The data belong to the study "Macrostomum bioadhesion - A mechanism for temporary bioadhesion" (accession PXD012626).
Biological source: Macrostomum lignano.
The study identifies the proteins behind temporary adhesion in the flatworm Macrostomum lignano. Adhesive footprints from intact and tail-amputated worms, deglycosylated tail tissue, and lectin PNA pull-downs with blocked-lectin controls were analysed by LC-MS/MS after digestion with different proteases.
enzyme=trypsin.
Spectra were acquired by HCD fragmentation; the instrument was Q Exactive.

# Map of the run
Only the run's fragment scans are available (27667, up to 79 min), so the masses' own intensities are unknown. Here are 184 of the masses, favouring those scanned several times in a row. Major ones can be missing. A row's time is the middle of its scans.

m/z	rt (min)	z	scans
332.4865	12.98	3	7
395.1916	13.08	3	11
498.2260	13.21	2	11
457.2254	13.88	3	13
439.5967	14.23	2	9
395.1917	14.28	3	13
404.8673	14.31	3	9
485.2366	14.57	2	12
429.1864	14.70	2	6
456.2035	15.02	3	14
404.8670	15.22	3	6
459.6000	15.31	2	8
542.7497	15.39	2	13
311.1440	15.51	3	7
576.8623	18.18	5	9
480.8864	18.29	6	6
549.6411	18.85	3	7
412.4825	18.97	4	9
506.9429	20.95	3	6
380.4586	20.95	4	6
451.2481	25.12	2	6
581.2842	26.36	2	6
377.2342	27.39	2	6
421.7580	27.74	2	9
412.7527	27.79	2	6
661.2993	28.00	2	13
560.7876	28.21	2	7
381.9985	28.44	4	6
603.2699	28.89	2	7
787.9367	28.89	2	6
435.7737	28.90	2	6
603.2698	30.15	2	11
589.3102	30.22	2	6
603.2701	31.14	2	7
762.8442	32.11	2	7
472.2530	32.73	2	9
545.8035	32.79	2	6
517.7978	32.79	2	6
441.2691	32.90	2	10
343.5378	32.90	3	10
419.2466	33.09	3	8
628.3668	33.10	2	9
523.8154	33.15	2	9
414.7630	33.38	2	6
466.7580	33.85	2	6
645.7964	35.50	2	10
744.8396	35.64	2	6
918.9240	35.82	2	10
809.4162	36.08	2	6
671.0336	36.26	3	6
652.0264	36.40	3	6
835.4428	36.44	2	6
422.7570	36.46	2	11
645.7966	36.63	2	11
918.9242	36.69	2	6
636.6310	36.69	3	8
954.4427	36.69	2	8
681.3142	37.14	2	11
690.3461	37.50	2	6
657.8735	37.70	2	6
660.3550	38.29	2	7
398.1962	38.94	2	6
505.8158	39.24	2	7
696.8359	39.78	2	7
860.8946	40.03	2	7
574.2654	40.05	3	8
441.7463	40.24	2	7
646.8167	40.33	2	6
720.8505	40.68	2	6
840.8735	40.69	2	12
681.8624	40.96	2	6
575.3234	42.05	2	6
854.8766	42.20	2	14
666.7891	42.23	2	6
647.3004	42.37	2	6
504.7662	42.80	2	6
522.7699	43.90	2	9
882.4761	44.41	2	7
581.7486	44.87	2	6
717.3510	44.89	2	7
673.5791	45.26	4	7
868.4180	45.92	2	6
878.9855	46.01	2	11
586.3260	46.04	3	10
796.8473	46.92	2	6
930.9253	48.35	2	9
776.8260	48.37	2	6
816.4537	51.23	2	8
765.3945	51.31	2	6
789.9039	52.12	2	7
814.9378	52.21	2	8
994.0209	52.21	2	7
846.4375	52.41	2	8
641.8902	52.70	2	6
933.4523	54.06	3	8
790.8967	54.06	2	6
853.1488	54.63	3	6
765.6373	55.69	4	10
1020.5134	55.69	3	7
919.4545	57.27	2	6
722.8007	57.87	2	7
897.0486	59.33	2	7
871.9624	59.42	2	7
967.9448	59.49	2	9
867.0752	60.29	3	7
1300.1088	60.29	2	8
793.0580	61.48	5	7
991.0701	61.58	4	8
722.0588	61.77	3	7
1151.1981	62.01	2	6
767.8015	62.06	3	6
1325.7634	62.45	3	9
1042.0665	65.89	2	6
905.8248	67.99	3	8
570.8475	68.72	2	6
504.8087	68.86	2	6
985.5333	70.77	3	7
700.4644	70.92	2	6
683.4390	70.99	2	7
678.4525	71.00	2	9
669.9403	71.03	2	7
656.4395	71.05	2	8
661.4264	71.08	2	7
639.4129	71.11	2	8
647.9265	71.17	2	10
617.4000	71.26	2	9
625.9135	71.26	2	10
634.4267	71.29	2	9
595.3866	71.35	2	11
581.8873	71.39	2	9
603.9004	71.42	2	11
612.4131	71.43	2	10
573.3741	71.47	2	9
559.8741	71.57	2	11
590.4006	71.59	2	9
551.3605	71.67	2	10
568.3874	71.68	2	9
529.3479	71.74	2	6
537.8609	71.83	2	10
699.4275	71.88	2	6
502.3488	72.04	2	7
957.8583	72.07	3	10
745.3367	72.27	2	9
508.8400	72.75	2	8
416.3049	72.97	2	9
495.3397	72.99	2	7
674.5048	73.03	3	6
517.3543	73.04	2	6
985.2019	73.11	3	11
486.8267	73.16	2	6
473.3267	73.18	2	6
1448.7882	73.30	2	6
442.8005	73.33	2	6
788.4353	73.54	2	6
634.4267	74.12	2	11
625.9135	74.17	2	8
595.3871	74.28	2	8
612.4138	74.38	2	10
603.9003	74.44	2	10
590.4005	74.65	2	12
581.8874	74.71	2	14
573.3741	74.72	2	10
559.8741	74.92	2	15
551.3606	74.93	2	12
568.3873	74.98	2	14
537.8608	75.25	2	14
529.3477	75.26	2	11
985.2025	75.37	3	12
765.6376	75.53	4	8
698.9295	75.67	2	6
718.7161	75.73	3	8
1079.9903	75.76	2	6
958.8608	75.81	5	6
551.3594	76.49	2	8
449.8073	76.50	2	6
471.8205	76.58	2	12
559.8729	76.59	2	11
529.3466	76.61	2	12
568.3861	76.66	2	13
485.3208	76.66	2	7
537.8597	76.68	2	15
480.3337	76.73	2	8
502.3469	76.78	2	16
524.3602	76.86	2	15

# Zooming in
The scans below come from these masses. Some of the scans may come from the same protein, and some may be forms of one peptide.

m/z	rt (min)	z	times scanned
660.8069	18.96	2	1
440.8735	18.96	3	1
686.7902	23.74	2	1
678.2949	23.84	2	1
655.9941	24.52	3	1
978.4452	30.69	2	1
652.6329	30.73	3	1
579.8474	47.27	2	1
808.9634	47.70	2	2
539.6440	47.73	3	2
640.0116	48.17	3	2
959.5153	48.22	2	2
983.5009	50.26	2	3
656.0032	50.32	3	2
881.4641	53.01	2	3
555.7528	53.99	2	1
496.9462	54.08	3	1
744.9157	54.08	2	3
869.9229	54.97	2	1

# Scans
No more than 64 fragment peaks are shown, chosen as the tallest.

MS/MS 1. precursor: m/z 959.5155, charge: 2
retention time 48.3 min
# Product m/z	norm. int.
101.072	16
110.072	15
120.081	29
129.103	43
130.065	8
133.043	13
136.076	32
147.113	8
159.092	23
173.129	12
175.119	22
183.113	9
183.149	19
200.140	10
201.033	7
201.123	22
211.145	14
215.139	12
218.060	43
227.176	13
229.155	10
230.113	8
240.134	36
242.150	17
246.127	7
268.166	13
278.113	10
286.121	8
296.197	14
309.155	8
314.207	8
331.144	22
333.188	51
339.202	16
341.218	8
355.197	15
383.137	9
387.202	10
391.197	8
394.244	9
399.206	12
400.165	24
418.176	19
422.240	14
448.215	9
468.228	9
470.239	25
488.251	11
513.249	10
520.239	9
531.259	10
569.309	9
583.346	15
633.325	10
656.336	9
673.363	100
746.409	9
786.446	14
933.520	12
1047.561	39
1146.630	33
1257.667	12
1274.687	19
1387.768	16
Fragment matches: 175.119 = y1 +R | 333.188 = y3 +AS | 448.215 = y4 +D | 673.363 = y6 +PK | 786.446 = y7 +I | 933.520 = y8 +F | 1047.561 = y9 +N | 1146.630 = y10 +V | 1274.687 = y11 +Q | 1387.768 = y12 +L | 218.060 = b2 +GC[Carbamidomethyl] | 331.144 = b3 +L | 418.176 = b4 +S | 531.259 = b5 +L | 656.336 = y6-17 | 1257.667 = y11-17 | 400.165 = b4-18 | 513.249 = b5-18 | 173.129 = int(LS-28) | 183.113 = int(LS-18) | 183.149 = int(IP-28) | 201.123 = int(LS) | 211.145 = int(IP) | 227.176 = int(LL) | 242.150 = int(LQ) | 296.197 = int(LSL-18) | 314.207 = int(LSL) | 341.218 = int(LQV) | 101.072 = imm. Q | 120.081 = imm. F | 133.043 = imm. C(cam)
Assignment: GC[Carbamidomethyl]LSLLQVNFIPKDASR
Confidence: confident

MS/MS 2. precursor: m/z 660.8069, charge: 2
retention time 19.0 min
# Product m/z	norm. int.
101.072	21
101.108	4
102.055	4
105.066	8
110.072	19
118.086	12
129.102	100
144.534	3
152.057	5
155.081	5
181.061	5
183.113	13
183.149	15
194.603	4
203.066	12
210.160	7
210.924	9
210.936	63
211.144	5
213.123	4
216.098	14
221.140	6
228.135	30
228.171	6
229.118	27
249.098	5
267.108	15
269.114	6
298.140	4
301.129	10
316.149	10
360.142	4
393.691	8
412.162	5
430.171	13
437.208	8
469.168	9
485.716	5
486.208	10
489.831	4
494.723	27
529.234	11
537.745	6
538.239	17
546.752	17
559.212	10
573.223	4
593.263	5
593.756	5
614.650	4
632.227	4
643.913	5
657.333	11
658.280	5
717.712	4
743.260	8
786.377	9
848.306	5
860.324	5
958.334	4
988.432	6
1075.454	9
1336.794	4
Fragment matches: 118.086 = y1 +V | 228.171 = b2 +KV | 657.333 = b5 +EYH | 786.377 = b6 +E | 393.691 = b6(2+) | 437.208 = b7(2+) +S | 988.432 = b8 +D | 494.723 = b8(2+) | 1075.454 = b9 +S | 538.239 = b9(2+) | 228.135 = y2-18 | 229.118 = y2-17 | 316.149 = y3-17 | 210.160 = b2-18 | 211.144 = b2-17 | 485.716 = b8-18(2+) | 486.208 = b8-17(2+) | 529.234 = b9-18(2+) | 593.263 = b10-18(2+) | 593.756 = b10-17(2+) | 101.108 = a1 | 412.162 = int(EYH-18) | 430.171 = int(EYH) | 469.168 = int(HESD) | 559.212 = int(EYHE) | 101.072 = imm. Q | 102.055 = imm. E | 110.072 = imm. H
Assignment: KVEYHESDSQV
Confidence: confident

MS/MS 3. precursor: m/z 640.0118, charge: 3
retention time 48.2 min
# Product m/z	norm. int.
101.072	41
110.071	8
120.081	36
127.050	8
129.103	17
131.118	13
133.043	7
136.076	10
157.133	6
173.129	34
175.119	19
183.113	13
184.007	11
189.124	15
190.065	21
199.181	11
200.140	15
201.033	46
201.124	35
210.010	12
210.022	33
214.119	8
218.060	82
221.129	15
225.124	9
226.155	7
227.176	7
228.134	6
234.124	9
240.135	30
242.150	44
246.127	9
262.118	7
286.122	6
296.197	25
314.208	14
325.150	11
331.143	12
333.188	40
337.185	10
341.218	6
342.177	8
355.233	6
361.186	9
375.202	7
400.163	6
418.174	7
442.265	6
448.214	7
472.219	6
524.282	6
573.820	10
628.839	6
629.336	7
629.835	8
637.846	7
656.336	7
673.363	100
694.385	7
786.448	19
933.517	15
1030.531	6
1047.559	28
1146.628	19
Same neutral mass as scan 1, at another charge and at about the same time. The peaks in common include that scan's y1, y3, y4, y6, y7, y8, y9 and y10.
Fragment matches: 175.119 = y1 +R | 333.188 = y3 +AS | 448.214 = y4 +D | 673.363 = y6 +PK | 337.185 = y6(2+) | 786.448 = y7 +I | 933.517 = y8 +F | 1047.559 = y9 +N | 524.282 = y9(2+) | 1146.628 = y10 +V | 573.820 = y10(2+) | 637.846 = y11(2+) +Q | 694.385 = y12(2+) +L | 218.060 = b2 +GC[Carbamidomethyl] | 331.143 = b3 +L | 418.174 = b4 +S | 656.336 = y6-17 | 1030.531 = y9-17 | 628.839 = y11-18(2+) | 629.336 = y11-17(2+) | 400.163 = b4-18 | 190.065 = a2 | 173.129 = int(LS-28) | 183.113 = int(LS-18) | 199.181 = int(LL-28) | 200.140 = int(QV-28) | 201.124 = int(LS) | 214.119 = int(VN) | 226.155 = int(PK) | 227.176 = int(LL) | 228.134 = int(QV) | 234.124 = int(NF-28) | 242.150 = int(LQ) | 262.118 = int(NF) | 296.197 = int(LSL-18) | 314.208 = int(LSL) | 341.218 = int(LQV) | 342.177 = int(QVN) | 355.233 = int(LLQ) | 361.186 = int(VNF) | 375.202 = int(NFI) | 442.265 = int(SLLQ) | 101.072 = imm. Q | 120.081 = imm. F | 133.043 = imm. C(cam) | 629.835 = y11-17(2+) 13C
Assignment: GC[Carbamidomethyl]LSLLQVNFIPKDASR
Confidence: confident

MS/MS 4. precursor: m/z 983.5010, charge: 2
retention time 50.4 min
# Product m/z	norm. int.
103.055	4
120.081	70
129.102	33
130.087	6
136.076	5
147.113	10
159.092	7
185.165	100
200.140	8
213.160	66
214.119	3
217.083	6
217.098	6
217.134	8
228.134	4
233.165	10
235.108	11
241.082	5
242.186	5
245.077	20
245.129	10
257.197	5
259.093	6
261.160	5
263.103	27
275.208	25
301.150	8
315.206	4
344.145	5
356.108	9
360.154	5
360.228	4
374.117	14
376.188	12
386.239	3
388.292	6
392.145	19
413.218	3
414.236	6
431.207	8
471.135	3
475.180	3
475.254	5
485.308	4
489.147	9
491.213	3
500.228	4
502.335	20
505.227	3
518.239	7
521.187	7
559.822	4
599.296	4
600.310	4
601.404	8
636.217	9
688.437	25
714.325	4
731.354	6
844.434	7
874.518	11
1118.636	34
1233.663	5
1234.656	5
Fragment matches: 147.113 = y1 +K | 275.208 = y2 +K | 388.292 = y3 +I | 502.335 = y4 +N | 601.404 = y5 +V | 688.437 = y6 +S | 874.518 = y7 +W | 1118.636 = y9 +PF | 559.822 = y9(2+) | 1233.663 = y10 +D | 213.160 = b2 +VL | 360.228 = b3 +F | 475.254 = b4 +D | 129.102 = y1-18 | 130.087 = y1-17 | 257.197 = y2-18 | 485.308 = y4-17 | 185.165 = a2 | 200.140 = int(NI-28) | 214.119 = int(VN) | 217.083 = int(DE-28) | 217.134 = int(PF-28) | 228.134 = int(NI) | 233.165 = int(LF-28) | 235.108 = int(FD-28) | 241.082 = int(EE-18) | 242.186 = int(IK) | 245.077 = int(DE) | 245.129 = int(PF) | 259.093 = int(EE) | 261.160 = int(LF) | 263.103 = int(FD) | 301.150 = int(SVN) | 356.108 = int(DEE-18) | 360.154 = int(DPF) | 374.117 = int(DEE) | 376.188 = int(LFD) | 392.145 = int(FDE) | 414.236 = int(SVNI) | 431.207 = int(PFW) | 489.147 = int(DEED) | 505.227 = int(LFDE) | 518.239 = int(PFWS) | 521.187 = int(FDEE) | 731.354 = int(PFWSVN) | 120.081 = imm. F | 159.092 = imm. W | 1234.656 = y10 13C
Assignment: VLFDEEDPFWSVNIKK
Confidence: confident

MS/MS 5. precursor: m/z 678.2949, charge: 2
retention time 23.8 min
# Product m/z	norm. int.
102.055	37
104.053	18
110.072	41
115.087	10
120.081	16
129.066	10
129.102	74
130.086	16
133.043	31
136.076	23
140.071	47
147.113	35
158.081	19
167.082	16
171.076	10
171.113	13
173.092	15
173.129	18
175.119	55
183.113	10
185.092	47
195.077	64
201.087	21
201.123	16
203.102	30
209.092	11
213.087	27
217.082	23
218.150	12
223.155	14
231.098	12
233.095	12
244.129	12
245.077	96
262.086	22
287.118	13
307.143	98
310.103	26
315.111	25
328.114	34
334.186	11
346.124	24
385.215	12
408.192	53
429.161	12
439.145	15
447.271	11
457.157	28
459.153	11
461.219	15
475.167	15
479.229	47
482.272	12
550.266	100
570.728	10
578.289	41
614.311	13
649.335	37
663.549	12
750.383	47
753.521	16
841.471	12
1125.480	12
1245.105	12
Fragment matches: 147.113 = y1 +K | 307.143 = y2 +C[Carbamidomethyl] | 408.192 = y3 +T | 479.229 = y4 +A | 550.266 = y5 +A | 649.335 = y6 +V | 750.383 = y7 +T | 231.098 = b2 +ET | 346.124 = b3 +D | 475.167 = b4 +E | 129.102 = y1-18 | 130.086 = y1-17 | 461.219 = y4-18 | 213.087 = b2-18 | 328.114 = b3-18 | 457.157 = b4-18 | 102.055 = a1 | 203.102 = a2 | 171.113 = int(VA) | 173.092 = int(AT) | 173.129 = int(TV-28) | 183.113 = int(TV-18) | 201.123 = int(TV) | 217.082 = int(TD) | 233.095 = int(MT) | 244.129 = int(AAT) | 245.077 = int(DE) | 262.086 = int(TC[Carbamidomethyl]) | 104.053 = imm. M | 133.043 = imm. C(cam)
Assignment: ETDEMTVAATC[Carbamidomethyl]K
Confidence: confident

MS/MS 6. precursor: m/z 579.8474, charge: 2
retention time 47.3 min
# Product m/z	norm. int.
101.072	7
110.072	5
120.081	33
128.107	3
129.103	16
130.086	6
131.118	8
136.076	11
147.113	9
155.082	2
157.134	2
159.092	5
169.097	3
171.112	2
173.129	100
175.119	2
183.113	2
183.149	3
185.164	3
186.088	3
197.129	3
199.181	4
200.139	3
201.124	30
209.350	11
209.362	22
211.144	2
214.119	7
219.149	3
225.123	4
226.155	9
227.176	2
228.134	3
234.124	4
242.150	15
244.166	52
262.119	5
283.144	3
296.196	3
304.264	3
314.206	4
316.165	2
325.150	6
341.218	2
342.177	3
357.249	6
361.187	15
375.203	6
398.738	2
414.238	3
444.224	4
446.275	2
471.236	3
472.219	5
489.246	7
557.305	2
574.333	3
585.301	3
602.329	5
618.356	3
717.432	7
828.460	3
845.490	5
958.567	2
Fragment matches: 147.113 = y1 +K | 244.166 = y2 +P | 357.249 = y3 +I | 618.356 = y5 +NF | 717.432 = y6 +V | 845.490 = y7 +Q | 958.567 = y8 +L | 201.124 = b2 +SL | 314.206 = b3 +L | 129.103 = y1-18 | 130.086 = y1-17 | 226.155 = y2-18 | 828.460 = y7-17 | 183.113 = b2-18 | 296.196 = b3-18 | 173.129 = a2 | 183.149 = int(IP-28) | 199.181 = int(LL-28) | 200.139 = int(QV-28) | 211.144 = int(IP) | 214.119 = int(VN) | 227.176 = int(LL) | 228.134 = int(QV) | 234.124 = int(NF-28) | 242.150 = int(LQ) | 262.119 = int(NF) | 341.218 = int(LQV) | 342.177 = int(QVN) | 361.187 = int(VNF) | 375.203 = int(NFI) | 489.246 = int(QVNF) | 101.072 = imm. Q | 120.081 = imm. F
Assignment: SLLQVNFIPK
Confidence: confident

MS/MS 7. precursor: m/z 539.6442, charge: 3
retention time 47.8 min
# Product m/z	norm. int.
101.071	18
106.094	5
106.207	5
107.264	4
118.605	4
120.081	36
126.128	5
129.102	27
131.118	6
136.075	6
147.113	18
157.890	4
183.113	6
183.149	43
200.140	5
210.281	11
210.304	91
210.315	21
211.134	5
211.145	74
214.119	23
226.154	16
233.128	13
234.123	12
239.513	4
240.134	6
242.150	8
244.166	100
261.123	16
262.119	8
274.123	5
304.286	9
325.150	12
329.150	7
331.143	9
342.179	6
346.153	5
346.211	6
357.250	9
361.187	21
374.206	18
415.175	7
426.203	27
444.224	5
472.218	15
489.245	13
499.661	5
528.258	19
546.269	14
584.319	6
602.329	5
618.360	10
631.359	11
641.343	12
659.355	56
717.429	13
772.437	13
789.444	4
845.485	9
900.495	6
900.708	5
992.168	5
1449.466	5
Against scan 6, this peptide measures about 458.23 Da heavier. Shared peaks include that scan's y1, y2, y3, y5, y6 and y7. Moved by the same mass: that scan's b2 to 659.355 (b6 here), b3 to 772.437 (b7 here).
Fragment matches: 147.113 = y1 +K | 244.166 = y2 +P | 357.250 = y3 +I | 618.360 = y5 +NF | 717.429 = y6 +V | 845.485 = y7 +Q | 346.153 = b3 +KGC[Carbamidomethyl] | 546.269 = b5 +LS | 659.355 = b6 +L | 772.437 = b7 +L | 900.495 = b8 +Q | 129.102 = y1-18 | 226.154 = y2-18 | 528.258 = b5-18 | 641.343 = b6-18 | 631.359 = a6 | 331.143 = int(GC[Carbamidomethyl]L) | 342.179 = int(QVN) | 361.187 = int(VNF) | 489.245 = int(QVNF) | 101.071 = imm. Q | 120.081 = imm. F
Assignment: KGC[Carbamidomethyl]LSLLQVNFIPK
Confidence: confident

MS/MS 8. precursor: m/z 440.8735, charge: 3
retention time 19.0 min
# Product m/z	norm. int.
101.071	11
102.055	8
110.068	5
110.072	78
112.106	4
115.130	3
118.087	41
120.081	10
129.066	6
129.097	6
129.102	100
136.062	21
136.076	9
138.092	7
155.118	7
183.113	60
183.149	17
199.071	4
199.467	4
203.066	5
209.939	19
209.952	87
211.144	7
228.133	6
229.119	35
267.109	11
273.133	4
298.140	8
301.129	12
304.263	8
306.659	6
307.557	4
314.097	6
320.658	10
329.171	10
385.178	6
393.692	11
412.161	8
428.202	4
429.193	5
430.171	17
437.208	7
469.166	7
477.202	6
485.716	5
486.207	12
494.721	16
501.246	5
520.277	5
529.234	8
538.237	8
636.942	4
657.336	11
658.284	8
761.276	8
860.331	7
The same neutral mass as scan 2, at another charge and at about the same time. Shared peaks include scan 2's b5, b6(2+), b7(2+), b8(2+), b9(2+) and y1.
Fragment matches: 118.087 = y1 +V | 520.277 = b4 | 657.336 = b5 +H | 329.171 = b5(2+) | 393.692 = b6(2+) +E | 437.208 = b7(2+) +S | 494.721 = b8(2+) +D | 538.237 = b9(2+) +S | 228.133 = y2-18 | 229.119 = y2-17 | 211.144 = b2-17 | 320.658 = b5-17(2+) | 385.178 = b6-17(2+) | 428.202 = b7-18(2+) | 485.716 = b8-18(2+) | 486.207 = b8-17(2+) | 529.234 = b9-18(2+) | 412.161 = int(EYH-18) | 430.171 = int(EYH) | 469.166 = int(HESD) | 101.071 = imm. Q | 102.055 = imm. E | 110.072 = imm. H | 136.076 = imm. Y
Assignment: KVEYHESDSQV
Confidence: confident

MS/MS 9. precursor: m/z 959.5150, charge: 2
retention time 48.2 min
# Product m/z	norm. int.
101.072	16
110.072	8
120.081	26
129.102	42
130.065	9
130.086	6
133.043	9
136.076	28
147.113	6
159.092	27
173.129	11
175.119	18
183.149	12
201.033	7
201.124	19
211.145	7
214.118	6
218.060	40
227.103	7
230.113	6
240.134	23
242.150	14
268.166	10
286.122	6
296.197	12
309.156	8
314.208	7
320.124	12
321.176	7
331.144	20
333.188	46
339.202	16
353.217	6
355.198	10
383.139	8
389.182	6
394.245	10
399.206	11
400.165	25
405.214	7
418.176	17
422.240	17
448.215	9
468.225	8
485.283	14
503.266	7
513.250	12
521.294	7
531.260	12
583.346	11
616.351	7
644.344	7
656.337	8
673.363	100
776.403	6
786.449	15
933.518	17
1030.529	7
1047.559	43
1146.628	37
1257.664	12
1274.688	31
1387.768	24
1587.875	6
The same precursor as scan 1 and at about the same time. The peaks in common include that scan's y4, y6, y7, y8, y9, y10, y11 and y12.
Fragment matches: 175.119 = y1 +R | 333.188 = y3 +AS | 448.215 = y4 +D | 673.363 = y6 +PK | 786.449 = y7 +I | 933.518 = y8 +F | 1047.559 = y9 +N | 1146.628 = y10 +V | 1274.688 = y11 +Q | 1387.768 = y12 +L | 1587.875 = y14 +SL | 218.060 = b2 +GC[Carbamidomethyl] | 331.144 = b3 +L | 418.176 = b4 +S | 531.260 = b5 +L | 644.344 = b6 +L | 656.337 = y6-17 | 1030.529 = y9-17 | 1257.664 = y11-17 | 400.165 = b4-18 | 513.250 = b5-18 | 503.266 = a5 | 616.351 = a6 | 173.129 = int(LS-28) | 183.149 = int(IP-28) | 201.124 = int(LS) | 211.145 = int(IP) | 214.118 = int(VN) | 242.150 = int(LQ) | 296.197 = int(LSL-18) | 314.208 = int(LSL) | 101.072 = imm. Q | 120.081 = imm. F | 133.043 = imm. C(cam)
Assignment: GC[Carbamidomethyl]LSLLQVNFIPKDASR
Confidence: confident

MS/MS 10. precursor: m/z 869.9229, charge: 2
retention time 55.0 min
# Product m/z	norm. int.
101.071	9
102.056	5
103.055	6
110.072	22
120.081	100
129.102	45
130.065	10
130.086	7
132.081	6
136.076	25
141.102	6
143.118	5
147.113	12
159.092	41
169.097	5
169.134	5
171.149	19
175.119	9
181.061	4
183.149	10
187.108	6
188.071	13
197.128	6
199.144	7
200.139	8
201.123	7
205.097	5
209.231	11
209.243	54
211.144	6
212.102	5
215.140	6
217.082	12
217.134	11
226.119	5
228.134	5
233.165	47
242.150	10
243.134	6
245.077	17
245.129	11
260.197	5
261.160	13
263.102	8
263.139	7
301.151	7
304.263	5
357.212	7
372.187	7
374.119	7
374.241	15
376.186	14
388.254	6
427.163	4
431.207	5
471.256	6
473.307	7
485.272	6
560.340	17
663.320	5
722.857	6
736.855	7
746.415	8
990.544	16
Fragment matches: 147.113 = y1 +K | 260.197 = y2 +I | 374.241 = y3 +N | 473.307 = y4 +V | 560.340 = y5 +S | 746.415 = y6 +W | 990.544 = y8 +PF | 261.160 = b2 +LF | 376.186 = b3 +D | 129.102 = y1-18 | 130.086 = y1-17 | 357.212 = y3-17 | 233.165 = a2 | 301.151 = int(SVN) | 374.119 = int(DEE) | 431.207 = int(PFW) | 102.056 = imm. E | 120.081 = imm. F | 159.092 = imm. W
Assignment: LFDEEDPFWSVNIK
Confidence: confident

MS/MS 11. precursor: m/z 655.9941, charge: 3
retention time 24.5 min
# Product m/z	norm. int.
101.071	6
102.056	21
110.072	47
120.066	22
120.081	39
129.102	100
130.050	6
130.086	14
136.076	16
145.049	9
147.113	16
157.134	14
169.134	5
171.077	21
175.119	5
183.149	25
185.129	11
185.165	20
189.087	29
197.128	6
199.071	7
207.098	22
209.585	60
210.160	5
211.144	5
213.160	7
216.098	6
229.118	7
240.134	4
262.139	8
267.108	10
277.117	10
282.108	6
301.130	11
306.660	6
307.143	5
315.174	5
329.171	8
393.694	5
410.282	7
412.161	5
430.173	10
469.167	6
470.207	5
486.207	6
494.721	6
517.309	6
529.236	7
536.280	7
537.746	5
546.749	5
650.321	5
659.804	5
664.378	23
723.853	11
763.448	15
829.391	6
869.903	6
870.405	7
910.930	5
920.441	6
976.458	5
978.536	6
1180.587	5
Compared with scan 2, the neutral mass is about 645.36 Da heavier. The peaks in common include scan 2's b6(2+) and b8(2+). Moved by the same mass: scan 2's y1 to 763.448 (y6 here).
Fragment matches: 147.113 = y1 +K | 262.139 = y2 +D | 517.309 = y4 +RV | 664.378 = y5 +F | 763.448 = y6 +V | 978.536 = y8 +SQ | 1180.587 = y10 +SD | 723.853 = y12(2+) +HE | 869.903 = y14(2+) +EY | 329.171 = b5(2+) | 393.694 = b6(2+) +E | 494.721 = b8(2+) +SD | 129.102 = y1-18 | 130.086 = y1-17 | 910.930 = y15-17(2+) | 210.160 = b2-18 | 211.144 = b2-17 | 486.207 = b8-17(2+) | 529.236 = b9-18(2+) | 650.321 = precursor-17(3+) | 412.161 = int(EYH-18) | 430.173 = int(EYH) | 469.167 = int(HESD) | 101.071 = imm. Q | 102.056 = imm. E | 110.072 = imm. H | 120.081 = imm. F | 136.076 = imm. Y | 870.405 = y14(2+) 13C
Assignment: KVEYHESDSQVFRVDK
Confidence: confident

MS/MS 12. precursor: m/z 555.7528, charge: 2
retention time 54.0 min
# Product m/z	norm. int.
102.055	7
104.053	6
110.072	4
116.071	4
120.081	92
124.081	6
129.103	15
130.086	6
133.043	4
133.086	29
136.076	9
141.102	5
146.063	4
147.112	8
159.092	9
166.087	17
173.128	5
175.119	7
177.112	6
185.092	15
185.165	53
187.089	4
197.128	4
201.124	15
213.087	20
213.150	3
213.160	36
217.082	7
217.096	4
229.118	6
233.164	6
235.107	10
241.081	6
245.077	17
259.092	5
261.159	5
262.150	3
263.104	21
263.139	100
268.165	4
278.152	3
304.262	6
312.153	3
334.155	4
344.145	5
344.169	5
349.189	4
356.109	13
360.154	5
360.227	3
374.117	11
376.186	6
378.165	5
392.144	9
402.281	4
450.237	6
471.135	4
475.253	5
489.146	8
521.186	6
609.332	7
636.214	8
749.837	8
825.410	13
Relative to scan 4, the neutral mass is about 855.50 Da lighter. Shared peaks include that scan's b2, b3 and b4. Moved by the same mass: that scan's y9 to 263.139 (y2 here), y10 to 378.165 (y3 here).
Fragment matches: 166.087 = y1 +F | 263.139 = y2 +P | 378.165 = y3 +D | 213.160 = b2 +VL | 360.227 = b3 +F | 475.253 = b4 +D | 360.154 = y3-18 | 185.165 = a2 | 185.092 = int(DP-28) | 213.087 = int(DP) | 217.082 = int(DE-28) | 233.164 = int(LF-28) | 235.107 = int(FD-28) | 241.081 = int(EE-18) | 245.077 = int(DE) | 259.092 = int(EE) | 261.159 = int(LF) | 263.104 = int(FD) | 356.109 = int(DEE-18) | 374.117 = int(DEE) | 376.186 = int(LFD) | 392.144 = int(FDE) | 489.146 = int(DEED) | 521.186 = int(FDEE) | 102.055 = imm. E | 120.081 = imm. F
Assignment: VLFDEEDPF
Confidence: confident

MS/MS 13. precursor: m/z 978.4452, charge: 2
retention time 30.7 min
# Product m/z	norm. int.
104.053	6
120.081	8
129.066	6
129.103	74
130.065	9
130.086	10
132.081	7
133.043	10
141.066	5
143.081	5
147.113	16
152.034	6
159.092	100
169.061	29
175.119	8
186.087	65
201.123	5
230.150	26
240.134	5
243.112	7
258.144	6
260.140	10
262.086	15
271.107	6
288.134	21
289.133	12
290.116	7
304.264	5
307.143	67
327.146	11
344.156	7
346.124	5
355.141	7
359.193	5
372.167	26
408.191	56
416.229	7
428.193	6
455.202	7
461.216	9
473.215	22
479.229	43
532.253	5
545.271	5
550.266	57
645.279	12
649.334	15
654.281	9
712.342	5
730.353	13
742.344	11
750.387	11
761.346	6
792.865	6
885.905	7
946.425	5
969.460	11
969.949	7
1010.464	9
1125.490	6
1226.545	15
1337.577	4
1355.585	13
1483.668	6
Against scan 5, the neutral mass is about 600.30 Da heavier. The peaks in common include scan 5's y1, y2, y3, y4, y5, y6 and y7. Shifted by that mass: that scan's b3 to 946.425 (b8 here).
Fragment matches: 147.113 = y1 +K | 307.143 = y2 +C[Carbamidomethyl] | 408.191 = y3 +T | 479.229 = y4 +A | 550.266 = y5 +A | 649.334 = y6 +V | 750.387 = y7 +T | 1010.464 = y9 +EM | 1125.490 = y10 +D | 1226.545 = y11 +T | 1355.585 = y12 +E | 1483.668 = y13 +K | 742.344 = y13(2+) | 792.865 = y14(2+) +T | 885.905 = y15(2+) +W | 186.087 = b2 +GQ | 372.167 = b3 +W | 473.215 = b4 +T | 730.353 = b6 +KE | 946.425 = b8 +TD | 654.281 = b11(2+) +EMT | 129.103 = y1-18 | 130.086 = y1-17 | 289.133 = y2-18 | 290.116 = y2-17 | 461.216 = y4-18 | 532.253 = y5-18 | 1337.577 = y12-18 | 169.061 = b2-17 | 355.141 = b3-17 | 455.202 = b4-18 | 712.342 = b6-18 | 645.279 = b11-18(2+) | 143.081 = int(AA) | 201.123 = int(TV) | 230.150 = int(TK) | 240.134 = int(KE-18) | 258.144 = int(KE) | 260.140 = int(WT-28) | 262.086 = int(TC[Carbamidomethyl]) | 288.134 = int(WT) | 346.124 = int(ETD) | 359.193 = int(TKE) | 416.229 = int(WTK) | 545.271 = int(WTKE) | 104.053 = imm. M | 133.043 = imm. C(cam) | 159.092 = imm. W
Assignment: GQWTKETDEMTVAATC[Carbamidomethyl]K
Confidence: confident

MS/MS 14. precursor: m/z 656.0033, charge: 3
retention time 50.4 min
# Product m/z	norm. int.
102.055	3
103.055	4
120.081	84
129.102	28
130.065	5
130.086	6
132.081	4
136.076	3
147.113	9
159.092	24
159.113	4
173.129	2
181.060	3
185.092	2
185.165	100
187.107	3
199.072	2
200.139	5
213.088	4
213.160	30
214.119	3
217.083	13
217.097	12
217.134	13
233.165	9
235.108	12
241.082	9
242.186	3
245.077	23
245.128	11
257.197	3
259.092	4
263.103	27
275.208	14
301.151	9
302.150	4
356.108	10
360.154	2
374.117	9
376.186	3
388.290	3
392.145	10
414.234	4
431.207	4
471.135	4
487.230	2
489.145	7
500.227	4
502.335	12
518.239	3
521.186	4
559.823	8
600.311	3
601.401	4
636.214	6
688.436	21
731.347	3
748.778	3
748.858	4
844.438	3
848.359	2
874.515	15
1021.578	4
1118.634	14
Same neutral mass as scan 4, at another charge and at about the same time. Shared peaks include scan 4's y2, y3, y4, y5, y6, y7, y9 and y9(2+).
Fragment matches: 147.113 = y1 +K | 275.208 = y2 +K | 388.290 = y3 +I | 502.335 = y4 +N | 601.401 = y5 +V | 688.436 = y6 +S | 874.515 = y7 +W | 1021.578 = y8 +F | 1118.634 = y9 +P | 559.823 = y9(2+) | 213.160 = b2 +VL | 848.359 = b7 | 129.102 = y1-18 | 130.086 = y1-17 | 257.197 = y2-18 | 185.165 = a2 | 159.113 = int(SV-28) | 185.092 = int(DP-28) | 187.107 = int(SV) | 213.088 = int(DP) | 214.119 = int(VN) | 217.083 = int(DE-28) | 217.134 = int(PF-28) | 235.108 = int(FD-28) | 241.082 = int(EE-18) | 242.186 = int(IK) | 245.077 = int(DE) | 245.128 = int(PF) | 259.092 = int(EE) | 263.103 = int(FD) | 301.151 = int(SVN) | 356.108 = int(DEE-18) | 360.154 = int(DPF) | 374.117 = int(DEE) | 376.186 = int(LFD) | 392.145 = int(FDE) | 414.234 = int(SVNI) | 431.207 = int(PFW) | 487.230 = int(WSVN) | 489.145 = int(DEED) | 518.239 = int(PFWS) | 521.186 = int(FDEE) | 731.347 = int(PFWSVN) | 102.055 = imm. E | 120.081 = imm. F | 159.092 = imm. W
Assignment: VLFDEEDPFWSVNIKK
Confidence: confident

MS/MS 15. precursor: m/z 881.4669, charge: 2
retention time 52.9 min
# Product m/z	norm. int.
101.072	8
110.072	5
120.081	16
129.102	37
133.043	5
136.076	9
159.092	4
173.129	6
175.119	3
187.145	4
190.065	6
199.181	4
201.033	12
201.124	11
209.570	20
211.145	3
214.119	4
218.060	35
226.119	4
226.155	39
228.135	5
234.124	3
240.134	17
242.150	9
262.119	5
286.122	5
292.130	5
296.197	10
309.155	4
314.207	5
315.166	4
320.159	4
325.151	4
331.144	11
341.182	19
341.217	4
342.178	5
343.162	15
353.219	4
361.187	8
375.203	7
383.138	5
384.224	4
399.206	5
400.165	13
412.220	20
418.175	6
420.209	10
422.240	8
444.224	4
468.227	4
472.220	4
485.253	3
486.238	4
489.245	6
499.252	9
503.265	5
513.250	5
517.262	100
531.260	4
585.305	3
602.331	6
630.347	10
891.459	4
Compared with scan 3, this peptide measures about 156.09 Da lighter. Recurring here: that scan's b2, b3 and b4. Moved by the same mass: scan 3's y6 to 517.262 (y5 here), y7 to 630.347 (y6 here), y9 to 891.459 (y8 here).
Fragment matches: 420.209 = y4 | 517.262 = y5 +P | 630.347 = y6 +I | 891.459 = y8 +NF | 218.060 = b2 +GC[Carbamidomethyl] | 331.144 = b3 +L | 418.175 = b4 +S | 531.260 = b5 +L | 499.252 = y5-18 | 400.165 = b4-18 | 513.250 = b5-18 | 190.065 = a2 | 503.265 = a5 | 296.197 = int(LSL-18) | 314.207 = int(LSL) | 315.166 = int(KDA) | 341.182 = int(PKD) | 341.217 = int(LQV) | 342.178 = int(QVN) | 361.187 = int(VNF) | 375.203 = int(NFI) | 412.220 = int(PKDA) | 489.245 = int(QVNF) | 101.072 = imm. Q | 120.081 = imm. F | 133.043 = imm. C(cam)
Assignment: GC[Carbamidomethyl]LSLLQVNFIPKDAS
Confidence: confident

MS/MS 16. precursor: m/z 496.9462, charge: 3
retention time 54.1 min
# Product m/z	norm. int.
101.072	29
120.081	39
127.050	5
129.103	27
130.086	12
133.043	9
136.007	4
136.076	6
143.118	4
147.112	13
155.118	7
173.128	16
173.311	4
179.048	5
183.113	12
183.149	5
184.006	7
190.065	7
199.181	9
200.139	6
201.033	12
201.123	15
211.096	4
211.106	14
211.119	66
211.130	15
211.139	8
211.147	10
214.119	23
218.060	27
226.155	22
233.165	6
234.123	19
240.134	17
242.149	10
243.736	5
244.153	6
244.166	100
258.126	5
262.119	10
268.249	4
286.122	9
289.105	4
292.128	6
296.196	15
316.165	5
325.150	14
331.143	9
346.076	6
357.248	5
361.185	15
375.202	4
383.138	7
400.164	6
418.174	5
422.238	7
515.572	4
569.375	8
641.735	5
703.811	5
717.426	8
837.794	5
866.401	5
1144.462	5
Relative to scan 7, the neutral mass is about 128.09 Da lighter. The peaks in common include scan 7's y1, y2, y3 and y6. Shifted by that mass: that scan's b3 to 218.060 (b2 here), b5 to 418.174 (b4 here).
Fragment matches: 147.112 = y1 +K | 244.166 = y2 +P | 357.248 = y3 +I | 717.426 = y6 +VNF | 218.060 = b2 +GC[Carbamidomethyl] | 331.143 = b3 +L | 418.174 = b4 +S | 129.103 = y1-18 | 130.086 = y1-17 | 226.155 = y2-18 | 244.153 = y4-17(2+) | 400.164 = b4-18 | 190.065 = a2 | 361.185 = int(VNF) | 375.202 = int(NFI) | 101.072 = imm. Q | 120.081 = imm. F | 133.043 = imm. C(cam)
Assignment: GC[Carbamidomethyl]LSLLQVNFIPK
Confidence: confident

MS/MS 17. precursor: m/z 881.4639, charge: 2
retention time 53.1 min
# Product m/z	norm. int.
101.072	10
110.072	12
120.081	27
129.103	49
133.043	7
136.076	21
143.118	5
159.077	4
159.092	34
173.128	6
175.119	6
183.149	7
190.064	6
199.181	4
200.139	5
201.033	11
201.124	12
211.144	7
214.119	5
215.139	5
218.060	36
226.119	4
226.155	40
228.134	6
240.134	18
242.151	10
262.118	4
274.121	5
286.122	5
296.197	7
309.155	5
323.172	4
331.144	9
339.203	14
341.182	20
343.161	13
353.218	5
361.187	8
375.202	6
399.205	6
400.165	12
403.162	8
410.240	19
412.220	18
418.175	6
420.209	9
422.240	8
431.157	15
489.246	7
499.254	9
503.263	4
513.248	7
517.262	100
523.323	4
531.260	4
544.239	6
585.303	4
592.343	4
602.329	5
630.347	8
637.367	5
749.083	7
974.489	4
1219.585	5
Same precursor as scan 15 and at about the same time. The peaks in common include scan 15's b2, b3, b4, b5, y4, y5 and y6.
Fragment matches: 420.209 = y4 | 517.262 = y5 +P | 630.347 = y6 +I | 218.060 = b2 +GC[Carbamidomethyl] | 331.144 = b3 +L | 418.175 = b4 +S | 531.260 = b5 +L | 159.077 = y2-18 | 499.254 = y5-18 | 400.165 = b4-18 | 513.248 = b5-18 | 190.064 = a2 | 503.263 = a5 | 341.182 = int(PKD) | 361.187 = int(VNF) | 375.202 = int(NFI) | 412.220 = int(PKDA) | 489.246 = int(QVNF) | 101.072 = imm. Q | 120.081 = imm. F | 133.043 = imm. C(cam)
Assignment: GC[Carbamidomethyl]LSLLQVNFIPKDAS
Confidence: probable

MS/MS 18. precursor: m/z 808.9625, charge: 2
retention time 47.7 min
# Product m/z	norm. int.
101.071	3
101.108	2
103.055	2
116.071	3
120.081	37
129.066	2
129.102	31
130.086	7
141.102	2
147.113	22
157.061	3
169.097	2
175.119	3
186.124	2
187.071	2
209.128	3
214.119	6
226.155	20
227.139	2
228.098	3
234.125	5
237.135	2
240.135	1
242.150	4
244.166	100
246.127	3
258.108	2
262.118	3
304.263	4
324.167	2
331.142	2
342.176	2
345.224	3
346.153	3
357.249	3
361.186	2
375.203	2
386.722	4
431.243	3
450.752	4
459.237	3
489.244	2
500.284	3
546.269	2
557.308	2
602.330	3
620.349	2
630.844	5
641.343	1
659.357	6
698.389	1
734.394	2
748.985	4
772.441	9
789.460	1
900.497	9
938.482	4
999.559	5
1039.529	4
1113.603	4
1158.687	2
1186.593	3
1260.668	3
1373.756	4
Same neutral mass as scan 7, at another charge and at about the same time. Recurring here: that scan's b3, b5, b6, b7, b8, y1, y2 and y3.
Fragment matches: 147.113 = y1 +K | 244.166 = y2 +P | 357.249 = y3 +I | 1158.687 = y10 | 186.124 = b2 +KG | 346.153 = b3 +C[Carbamidomethyl] | 459.237 = b4 +L | 546.269 = b5 +S | 659.357 = b6 +L | 772.441 = b7 +L | 386.722 = b7(2+) | 900.497 = b8 +Q | 450.752 = b8(2+) | 999.559 = b9 +V | 500.284 = b9(2+) | 1113.603 = b10 +N | 557.308 = b10(2+) | 1260.668 = b11 +F | 630.844 = b11(2+) | 1373.756 = b12 +I | 129.102 = y1-18 | 130.086 = y1-17 | 226.155 = y2-18 | 227.139 = y2-17 | 169.097 = b2-17 | 641.343 = b6-18 | 101.108 = a1 | 431.243 = a4 | 214.119 = int(VN) | 234.125 = int(NF-28) | 242.150 = int(LQ) | 262.118 = int(NF) | 331.142 = int(GC[Carbamidomethyl]L) | 342.176 = int(QVN) | 361.186 = int(VNF) | 375.203 = int(NFI) | 489.244 = int(QVNF) | 101.071 = imm. Q | 120.081 = imm. F
Assignment: KGC[Carbamidomethyl]LSLLQVNFIPK
Confidence: confident
Probably mixed in: SSAGEFTGFNFQGLR, charge 2, m/z 809.39; its peaks: 175.119 = y1 | 345.224 = y3 | 620.349 = y5 | 734.394 = y6 | 938.482 = y8 | 1039.529 = y9 | 1186.593 = y10

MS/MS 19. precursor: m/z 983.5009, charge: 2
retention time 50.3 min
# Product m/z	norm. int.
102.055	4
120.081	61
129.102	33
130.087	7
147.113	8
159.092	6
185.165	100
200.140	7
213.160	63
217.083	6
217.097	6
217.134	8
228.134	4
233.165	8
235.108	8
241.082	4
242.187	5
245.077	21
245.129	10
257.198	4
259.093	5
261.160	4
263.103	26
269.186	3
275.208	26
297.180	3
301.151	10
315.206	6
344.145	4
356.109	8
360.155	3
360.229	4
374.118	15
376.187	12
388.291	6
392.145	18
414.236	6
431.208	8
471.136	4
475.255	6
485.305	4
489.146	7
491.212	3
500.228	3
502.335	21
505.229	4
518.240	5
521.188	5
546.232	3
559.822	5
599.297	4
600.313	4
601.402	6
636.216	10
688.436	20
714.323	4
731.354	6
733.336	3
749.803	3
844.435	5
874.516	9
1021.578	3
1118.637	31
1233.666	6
Same precursor as scan 4 and at about the same time. Shared peaks include scan 4's y3, y4, y5, y6, y7, y9, y9(2+) and y10.
Fragment matches: 147.113 = y1 +K | 275.208 = y2 +K | 388.291 = y3 +I | 502.335 = y4 +N | 601.402 = y5 +V | 688.436 = y6 +S | 874.516 = y7 +W | 1021.578 = y8 +F | 1118.637 = y9 +P | 559.822 = y9(2+) | 1233.666 = y10 +D | 213.160 = b2 +VL | 360.229 = b3 +F | 475.255 = b4 +D | 733.336 = b6 +EE | 129.102 = y1-18 | 130.087 = y1-17 | 257.198 = y2-18 | 485.305 = y4-17 | 185.165 = a2 | 200.140 = int(NI-28) | 217.083 = int(DE-28) | 217.134 = int(PF-28) | 228.134 = int(NI) | 233.165 = int(LF-28) | 235.108 = int(FD-28) | 241.082 = int(EE-18) | 242.187 = int(IK) | 245.077 = int(DE) | 245.129 = int(PF) | 259.093 = int(EE) | 261.160 = int(LF) | 263.103 = int(FD) | 301.151 = int(SVN) | 356.109 = int(DEE-18) | 360.155 = int(DPF) | 374.118 = int(DEE) | 376.187 = int(LFD) | 392.145 = int(FDE) | 414.236 = int(SVNI) | 431.208 = int(PFW) | 489.146 = int(DEED) | 505.229 = int(LFDE) | 518.240 = int(PFWS) | 521.188 = int(FDEE) | 546.232 = int(DPFW) | 731.354 = int(PFWSVN) | 102.055 = imm. E | 120.081 = imm. F | 159.092 = imm. W
Assignment: VLFDEEDPFWSVNIKK
Confidence: confident

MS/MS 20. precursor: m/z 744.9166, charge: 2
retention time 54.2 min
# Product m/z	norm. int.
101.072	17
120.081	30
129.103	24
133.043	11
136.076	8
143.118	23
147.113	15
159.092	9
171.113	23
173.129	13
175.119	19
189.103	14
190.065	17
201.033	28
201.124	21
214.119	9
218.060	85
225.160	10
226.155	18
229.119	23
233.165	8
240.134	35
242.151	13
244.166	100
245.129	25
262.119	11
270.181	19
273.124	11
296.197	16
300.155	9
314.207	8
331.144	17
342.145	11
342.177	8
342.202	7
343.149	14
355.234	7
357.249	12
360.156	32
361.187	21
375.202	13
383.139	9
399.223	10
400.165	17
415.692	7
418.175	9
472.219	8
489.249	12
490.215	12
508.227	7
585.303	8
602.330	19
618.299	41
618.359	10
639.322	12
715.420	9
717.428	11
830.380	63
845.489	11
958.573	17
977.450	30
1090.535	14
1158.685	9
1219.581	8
Same neutral mass as scan 16, in a different charge state and at about the same time. The peaks in common include that scan's b2, b3, b4, y1, y2, y3 and y6.
Fragment matches: 147.113 = y1 +K | 244.166 = y2 +P | 357.249 = y3 +I | 618.359 = y5 +NF | 717.428 = y6 +V | 845.489 = y7 +Q | 958.573 = y8 +L | 1158.685 = y10 +SL | 218.060 = b2 +GC[Carbamidomethyl] | 331.144 = b3 +L | 418.175 = b4 +S | 129.103 = y1-18 | 226.155 = y2-18 | 400.165 = b4-18 | 190.065 = a2 | 296.197 = int(LSL-18) | 314.207 = int(LSL) | 342.177 = int(QVN) | 355.234 = int(LLQ) | 361.187 = int(VNF) | 375.202 = int(NFI) | 489.249 = int(QVNF) | 101.072 = imm. Q | 120.081 = imm. F | 133.043 = imm. C(cam)
Assignment: GC[Carbamidomethyl]LSLLQVNFIPK
Confidence: confident
Probably mixed in: GLVELFPDWQER, charge 2, m/z 744.88; its peaks: 171.113 = b2 | 175.119 = y1 | 270.181 = b3 | 399.223 = b4 | 618.299 = y4 | 830.380 = y6 | 977.450 = y7 | 1090.535 = y8 | 1219.581 = y9

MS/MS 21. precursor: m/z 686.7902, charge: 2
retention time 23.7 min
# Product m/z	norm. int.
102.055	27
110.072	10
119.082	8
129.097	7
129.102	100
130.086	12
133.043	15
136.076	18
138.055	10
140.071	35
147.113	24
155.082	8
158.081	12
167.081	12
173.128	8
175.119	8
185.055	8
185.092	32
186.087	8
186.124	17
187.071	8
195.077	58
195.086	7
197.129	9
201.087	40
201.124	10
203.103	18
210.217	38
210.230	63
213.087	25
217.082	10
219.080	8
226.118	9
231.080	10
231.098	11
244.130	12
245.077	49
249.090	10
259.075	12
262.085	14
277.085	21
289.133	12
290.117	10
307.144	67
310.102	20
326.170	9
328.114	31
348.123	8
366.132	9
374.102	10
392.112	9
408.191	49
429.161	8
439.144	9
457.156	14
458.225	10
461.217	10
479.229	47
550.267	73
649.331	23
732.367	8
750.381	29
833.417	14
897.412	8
Fragment matches: 147.113 = y1 +K | 307.144 = y2 +C[Carbamidomethyl] | 408.191 = y3 +T | 479.229 = y4 +A | 550.267 = y5 +A | 649.331 = y6 +V | 750.381 = y7 +T | 897.412 = y8 +M[Oxidation] | 231.098 = b2 +ET | 129.102 = y1-18 | 130.086 = y1-17 | 289.133 = y2-18 | 290.117 = y2-17 | 461.217 = y4-18 | 732.367 = y7-18 | 833.417 = y8-64 | 213.087 = b2-18 | 328.114 = b3-18 | 457.156 = b4-18 | 102.055 = a1 | 203.103 = a2 | 226.118 = int(AAT-18) | 244.130 = int(AAT) | 374.102 = int(DEM[Oxidation]-18) | 392.112 = int(DEM[Oxidation]) | 133.043 = imm. C(cam)
Assignment: ETDEM[Oxidation]TVAATC[Carbamidomethyl]K with an M+1 precursor
Confidence: confident

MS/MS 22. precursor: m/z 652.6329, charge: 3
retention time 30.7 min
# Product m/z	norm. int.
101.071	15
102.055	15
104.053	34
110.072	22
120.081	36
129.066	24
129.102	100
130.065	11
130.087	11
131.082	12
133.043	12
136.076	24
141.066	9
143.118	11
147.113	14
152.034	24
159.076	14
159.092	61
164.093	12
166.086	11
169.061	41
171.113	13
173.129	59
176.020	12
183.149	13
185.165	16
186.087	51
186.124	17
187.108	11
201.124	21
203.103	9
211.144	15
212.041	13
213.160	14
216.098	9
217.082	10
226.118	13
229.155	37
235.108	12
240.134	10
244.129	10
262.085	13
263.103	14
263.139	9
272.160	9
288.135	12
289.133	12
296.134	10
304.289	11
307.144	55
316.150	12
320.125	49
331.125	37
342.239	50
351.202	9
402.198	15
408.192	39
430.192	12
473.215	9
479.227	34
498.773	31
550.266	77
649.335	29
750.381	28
Same neutral mass as scan 13, at another charge and at about the same time. Shared peaks include scan 13's b4, y1, y2, y3, y4, y5, y6 and y7.
Fragment matches: 147.113 = y1 +K | 307.144 = y2 +C[Carbamidomethyl] | 408.192 = y3 +T | 479.227 = y4 +A | 550.266 = y5 +A | 649.335 = y6 +V | 750.381 = y7 +T | 186.087 = b2 +GQ | 473.215 = b4 +WT | 129.102 = y1-18 | 130.087 = y1-17 | 289.133 = y2-18 | 169.061 = b2-17 | 226.118 = int(AAT-18) | 244.129 = int(AAT) | 272.160 = int(TVA) | 101.071 = imm. Q | 102.055 = imm. E | 104.053 = imm. M | 133.043 = imm. C(cam) | 159.092 = imm. W
Assignment: GQWTKETDEMTVAATC[Carbamidomethyl]K
Confidence: confident

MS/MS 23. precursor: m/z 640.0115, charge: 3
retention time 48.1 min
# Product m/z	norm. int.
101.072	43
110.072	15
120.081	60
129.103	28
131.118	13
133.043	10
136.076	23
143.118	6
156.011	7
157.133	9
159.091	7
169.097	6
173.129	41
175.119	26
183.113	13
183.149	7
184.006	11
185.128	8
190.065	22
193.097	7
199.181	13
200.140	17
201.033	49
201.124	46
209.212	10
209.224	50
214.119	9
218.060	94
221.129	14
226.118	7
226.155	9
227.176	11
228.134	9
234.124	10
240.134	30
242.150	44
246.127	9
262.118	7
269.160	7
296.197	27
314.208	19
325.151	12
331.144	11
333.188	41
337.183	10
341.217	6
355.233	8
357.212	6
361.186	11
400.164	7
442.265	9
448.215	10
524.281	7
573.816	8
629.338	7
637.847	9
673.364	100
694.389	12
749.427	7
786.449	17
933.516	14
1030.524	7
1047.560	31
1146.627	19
Same precursor as scan 3 and at about the same time. The peaks in common include that scan's y7, y8, y9, y9(2+), y10, y10(2+), y11(2+) and y12(2+).
Fragment matches: 175.119 = y1 +R | 333.188 = y3 +AS | 448.215 = y4 +D | 673.364 = y6 +PK | 337.183 = y6(2+) | 786.449 = y7 +I | 933.516 = y8 +F | 1047.560 = y9 +N | 524.281 = y9(2+) | 1146.627 = y10 +V | 573.816 = y10(2+) | 637.847 = y11(2+) +Q | 694.389 = y12(2+) +L | 218.060 = b2 +GC[Carbamidomethyl] | 331.144 = b3 +L | 1030.524 = y9-17 | 629.338 = y11-17(2+) | 400.164 = b4-18 | 190.065 = a2 | 173.129 = int(LS-28) | 183.113 = int(LS-18) | 199.181 = int(LL-28) | 200.140 = int(QV-28) | 201.124 = int(LS) | 214.119 = int(VN) | 226.155 = int(PK) | 227.176 = int(LL) | 228.134 = int(QV) | 234.124 = int(NF-28) | 242.150 = int(LQ) | 262.118 = int(NF) | 296.197 = int(LSL-18) | 314.208 = int(LSL) | 341.217 = int(LQV) | 355.233 = int(LLQ) | 361.186 = int(VNF) | 442.265 = int(SLLQ) | 101.072 = imm. Q | 120.081 = imm. F | 133.043 = imm. C(cam)
Assignment: GC[Carbamidomethyl]LSLLQVNFIPKDASR
Confidence: confident

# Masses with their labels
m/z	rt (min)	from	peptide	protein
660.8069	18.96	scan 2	KVEYHESDSQV	VWFD domain-containing protein (A0A1I8JE62)
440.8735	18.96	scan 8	KVEYHESDSQV	VWFD domain-containing protein (A0A1I8JE62)
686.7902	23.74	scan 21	ETDEM[Oxidation]TVAATC[Carbamidomethyl]K with an M+1 precursor	VWFD domain-containing protein (A0A1I8JE62)
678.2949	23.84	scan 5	ETDEMTVAATC[Carbamidomethyl]K	VWFD domain-containing protein (A0A1I8JE62)
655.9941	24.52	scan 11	KVEYHESDSQVFRVDK	VWFD domain-containing protein (A0A1I8JE62)
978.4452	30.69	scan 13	GQWTKETDEMTVAATC[Carbamidomethyl]K	VWFD domain-containing protein (A0A1I8JE62)
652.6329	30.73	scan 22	GQWTKETDEMTVAATC[Carbamidomethyl]K	VWFD domain-containing protein (A0A1I8JE62)
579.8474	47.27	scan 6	SLLQVNFIPK	VWFD domain-containing protein (A0A1I8JE62)
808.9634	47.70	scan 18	KGC[Carbamidomethyl]LSLLQVNFIPK	VWFD domain-containing protein (A0A1I8JE62)
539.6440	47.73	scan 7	KGC[Carbamidomethyl]LSLLQVNFIPK	VWFD domain-containing protein (A0A1I8JE62)
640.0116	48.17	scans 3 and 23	GC[Carbamidomethyl]LSLLQVNFIPKDASR	VWFD domain-containing protein (A0A1I8JE62)
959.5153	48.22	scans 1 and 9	GC[Carbamidomethyl]LSLLQVNFIPKDASR	VWFD domain-containing protein (A0A1I8JE62)
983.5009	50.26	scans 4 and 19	VLFDEEDPFWSVNIKK	VWFD domain-containing protein (A0A1I8JE62)
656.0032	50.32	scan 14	VLFDEEDPFWSVNIKK	VWFD domain-containing protein (A0A1I8JE62)
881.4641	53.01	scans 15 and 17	GC[Carbamidomethyl]LSLLQVNFIPKDAS	VWFD domain-containing protein (A0A1I8JE62)
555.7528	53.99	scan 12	VLFDEEDPF	VWFD domain-containing protein (A0A1I8JE62)
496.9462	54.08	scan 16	GC[Carbamidomethyl]LSLLQVNFIPK	VWFD domain-containing protein (A0A1I8JE62)
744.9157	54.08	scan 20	GC[Carbamidomethyl]LSLLQVNFIPK	VWFD domain-containing protein (A0A1I8JE62)
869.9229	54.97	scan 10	LFDEEDPFWSVNIK	VWFD domain-containing protein (A0A1I8JE62)

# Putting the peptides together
- Scans 1, 2, 3, 4, 5, 6, 7, 8, 9, 10, 11, 12, 13, 14, 15, 16, 17, 18, 19, 20, 21, 22 and 23: 12 peptides of VWFD domain-containing protein (A0A1I8JE62). These scans cover residues 139-171, 177-193 and 200-215 of its 2081 residues.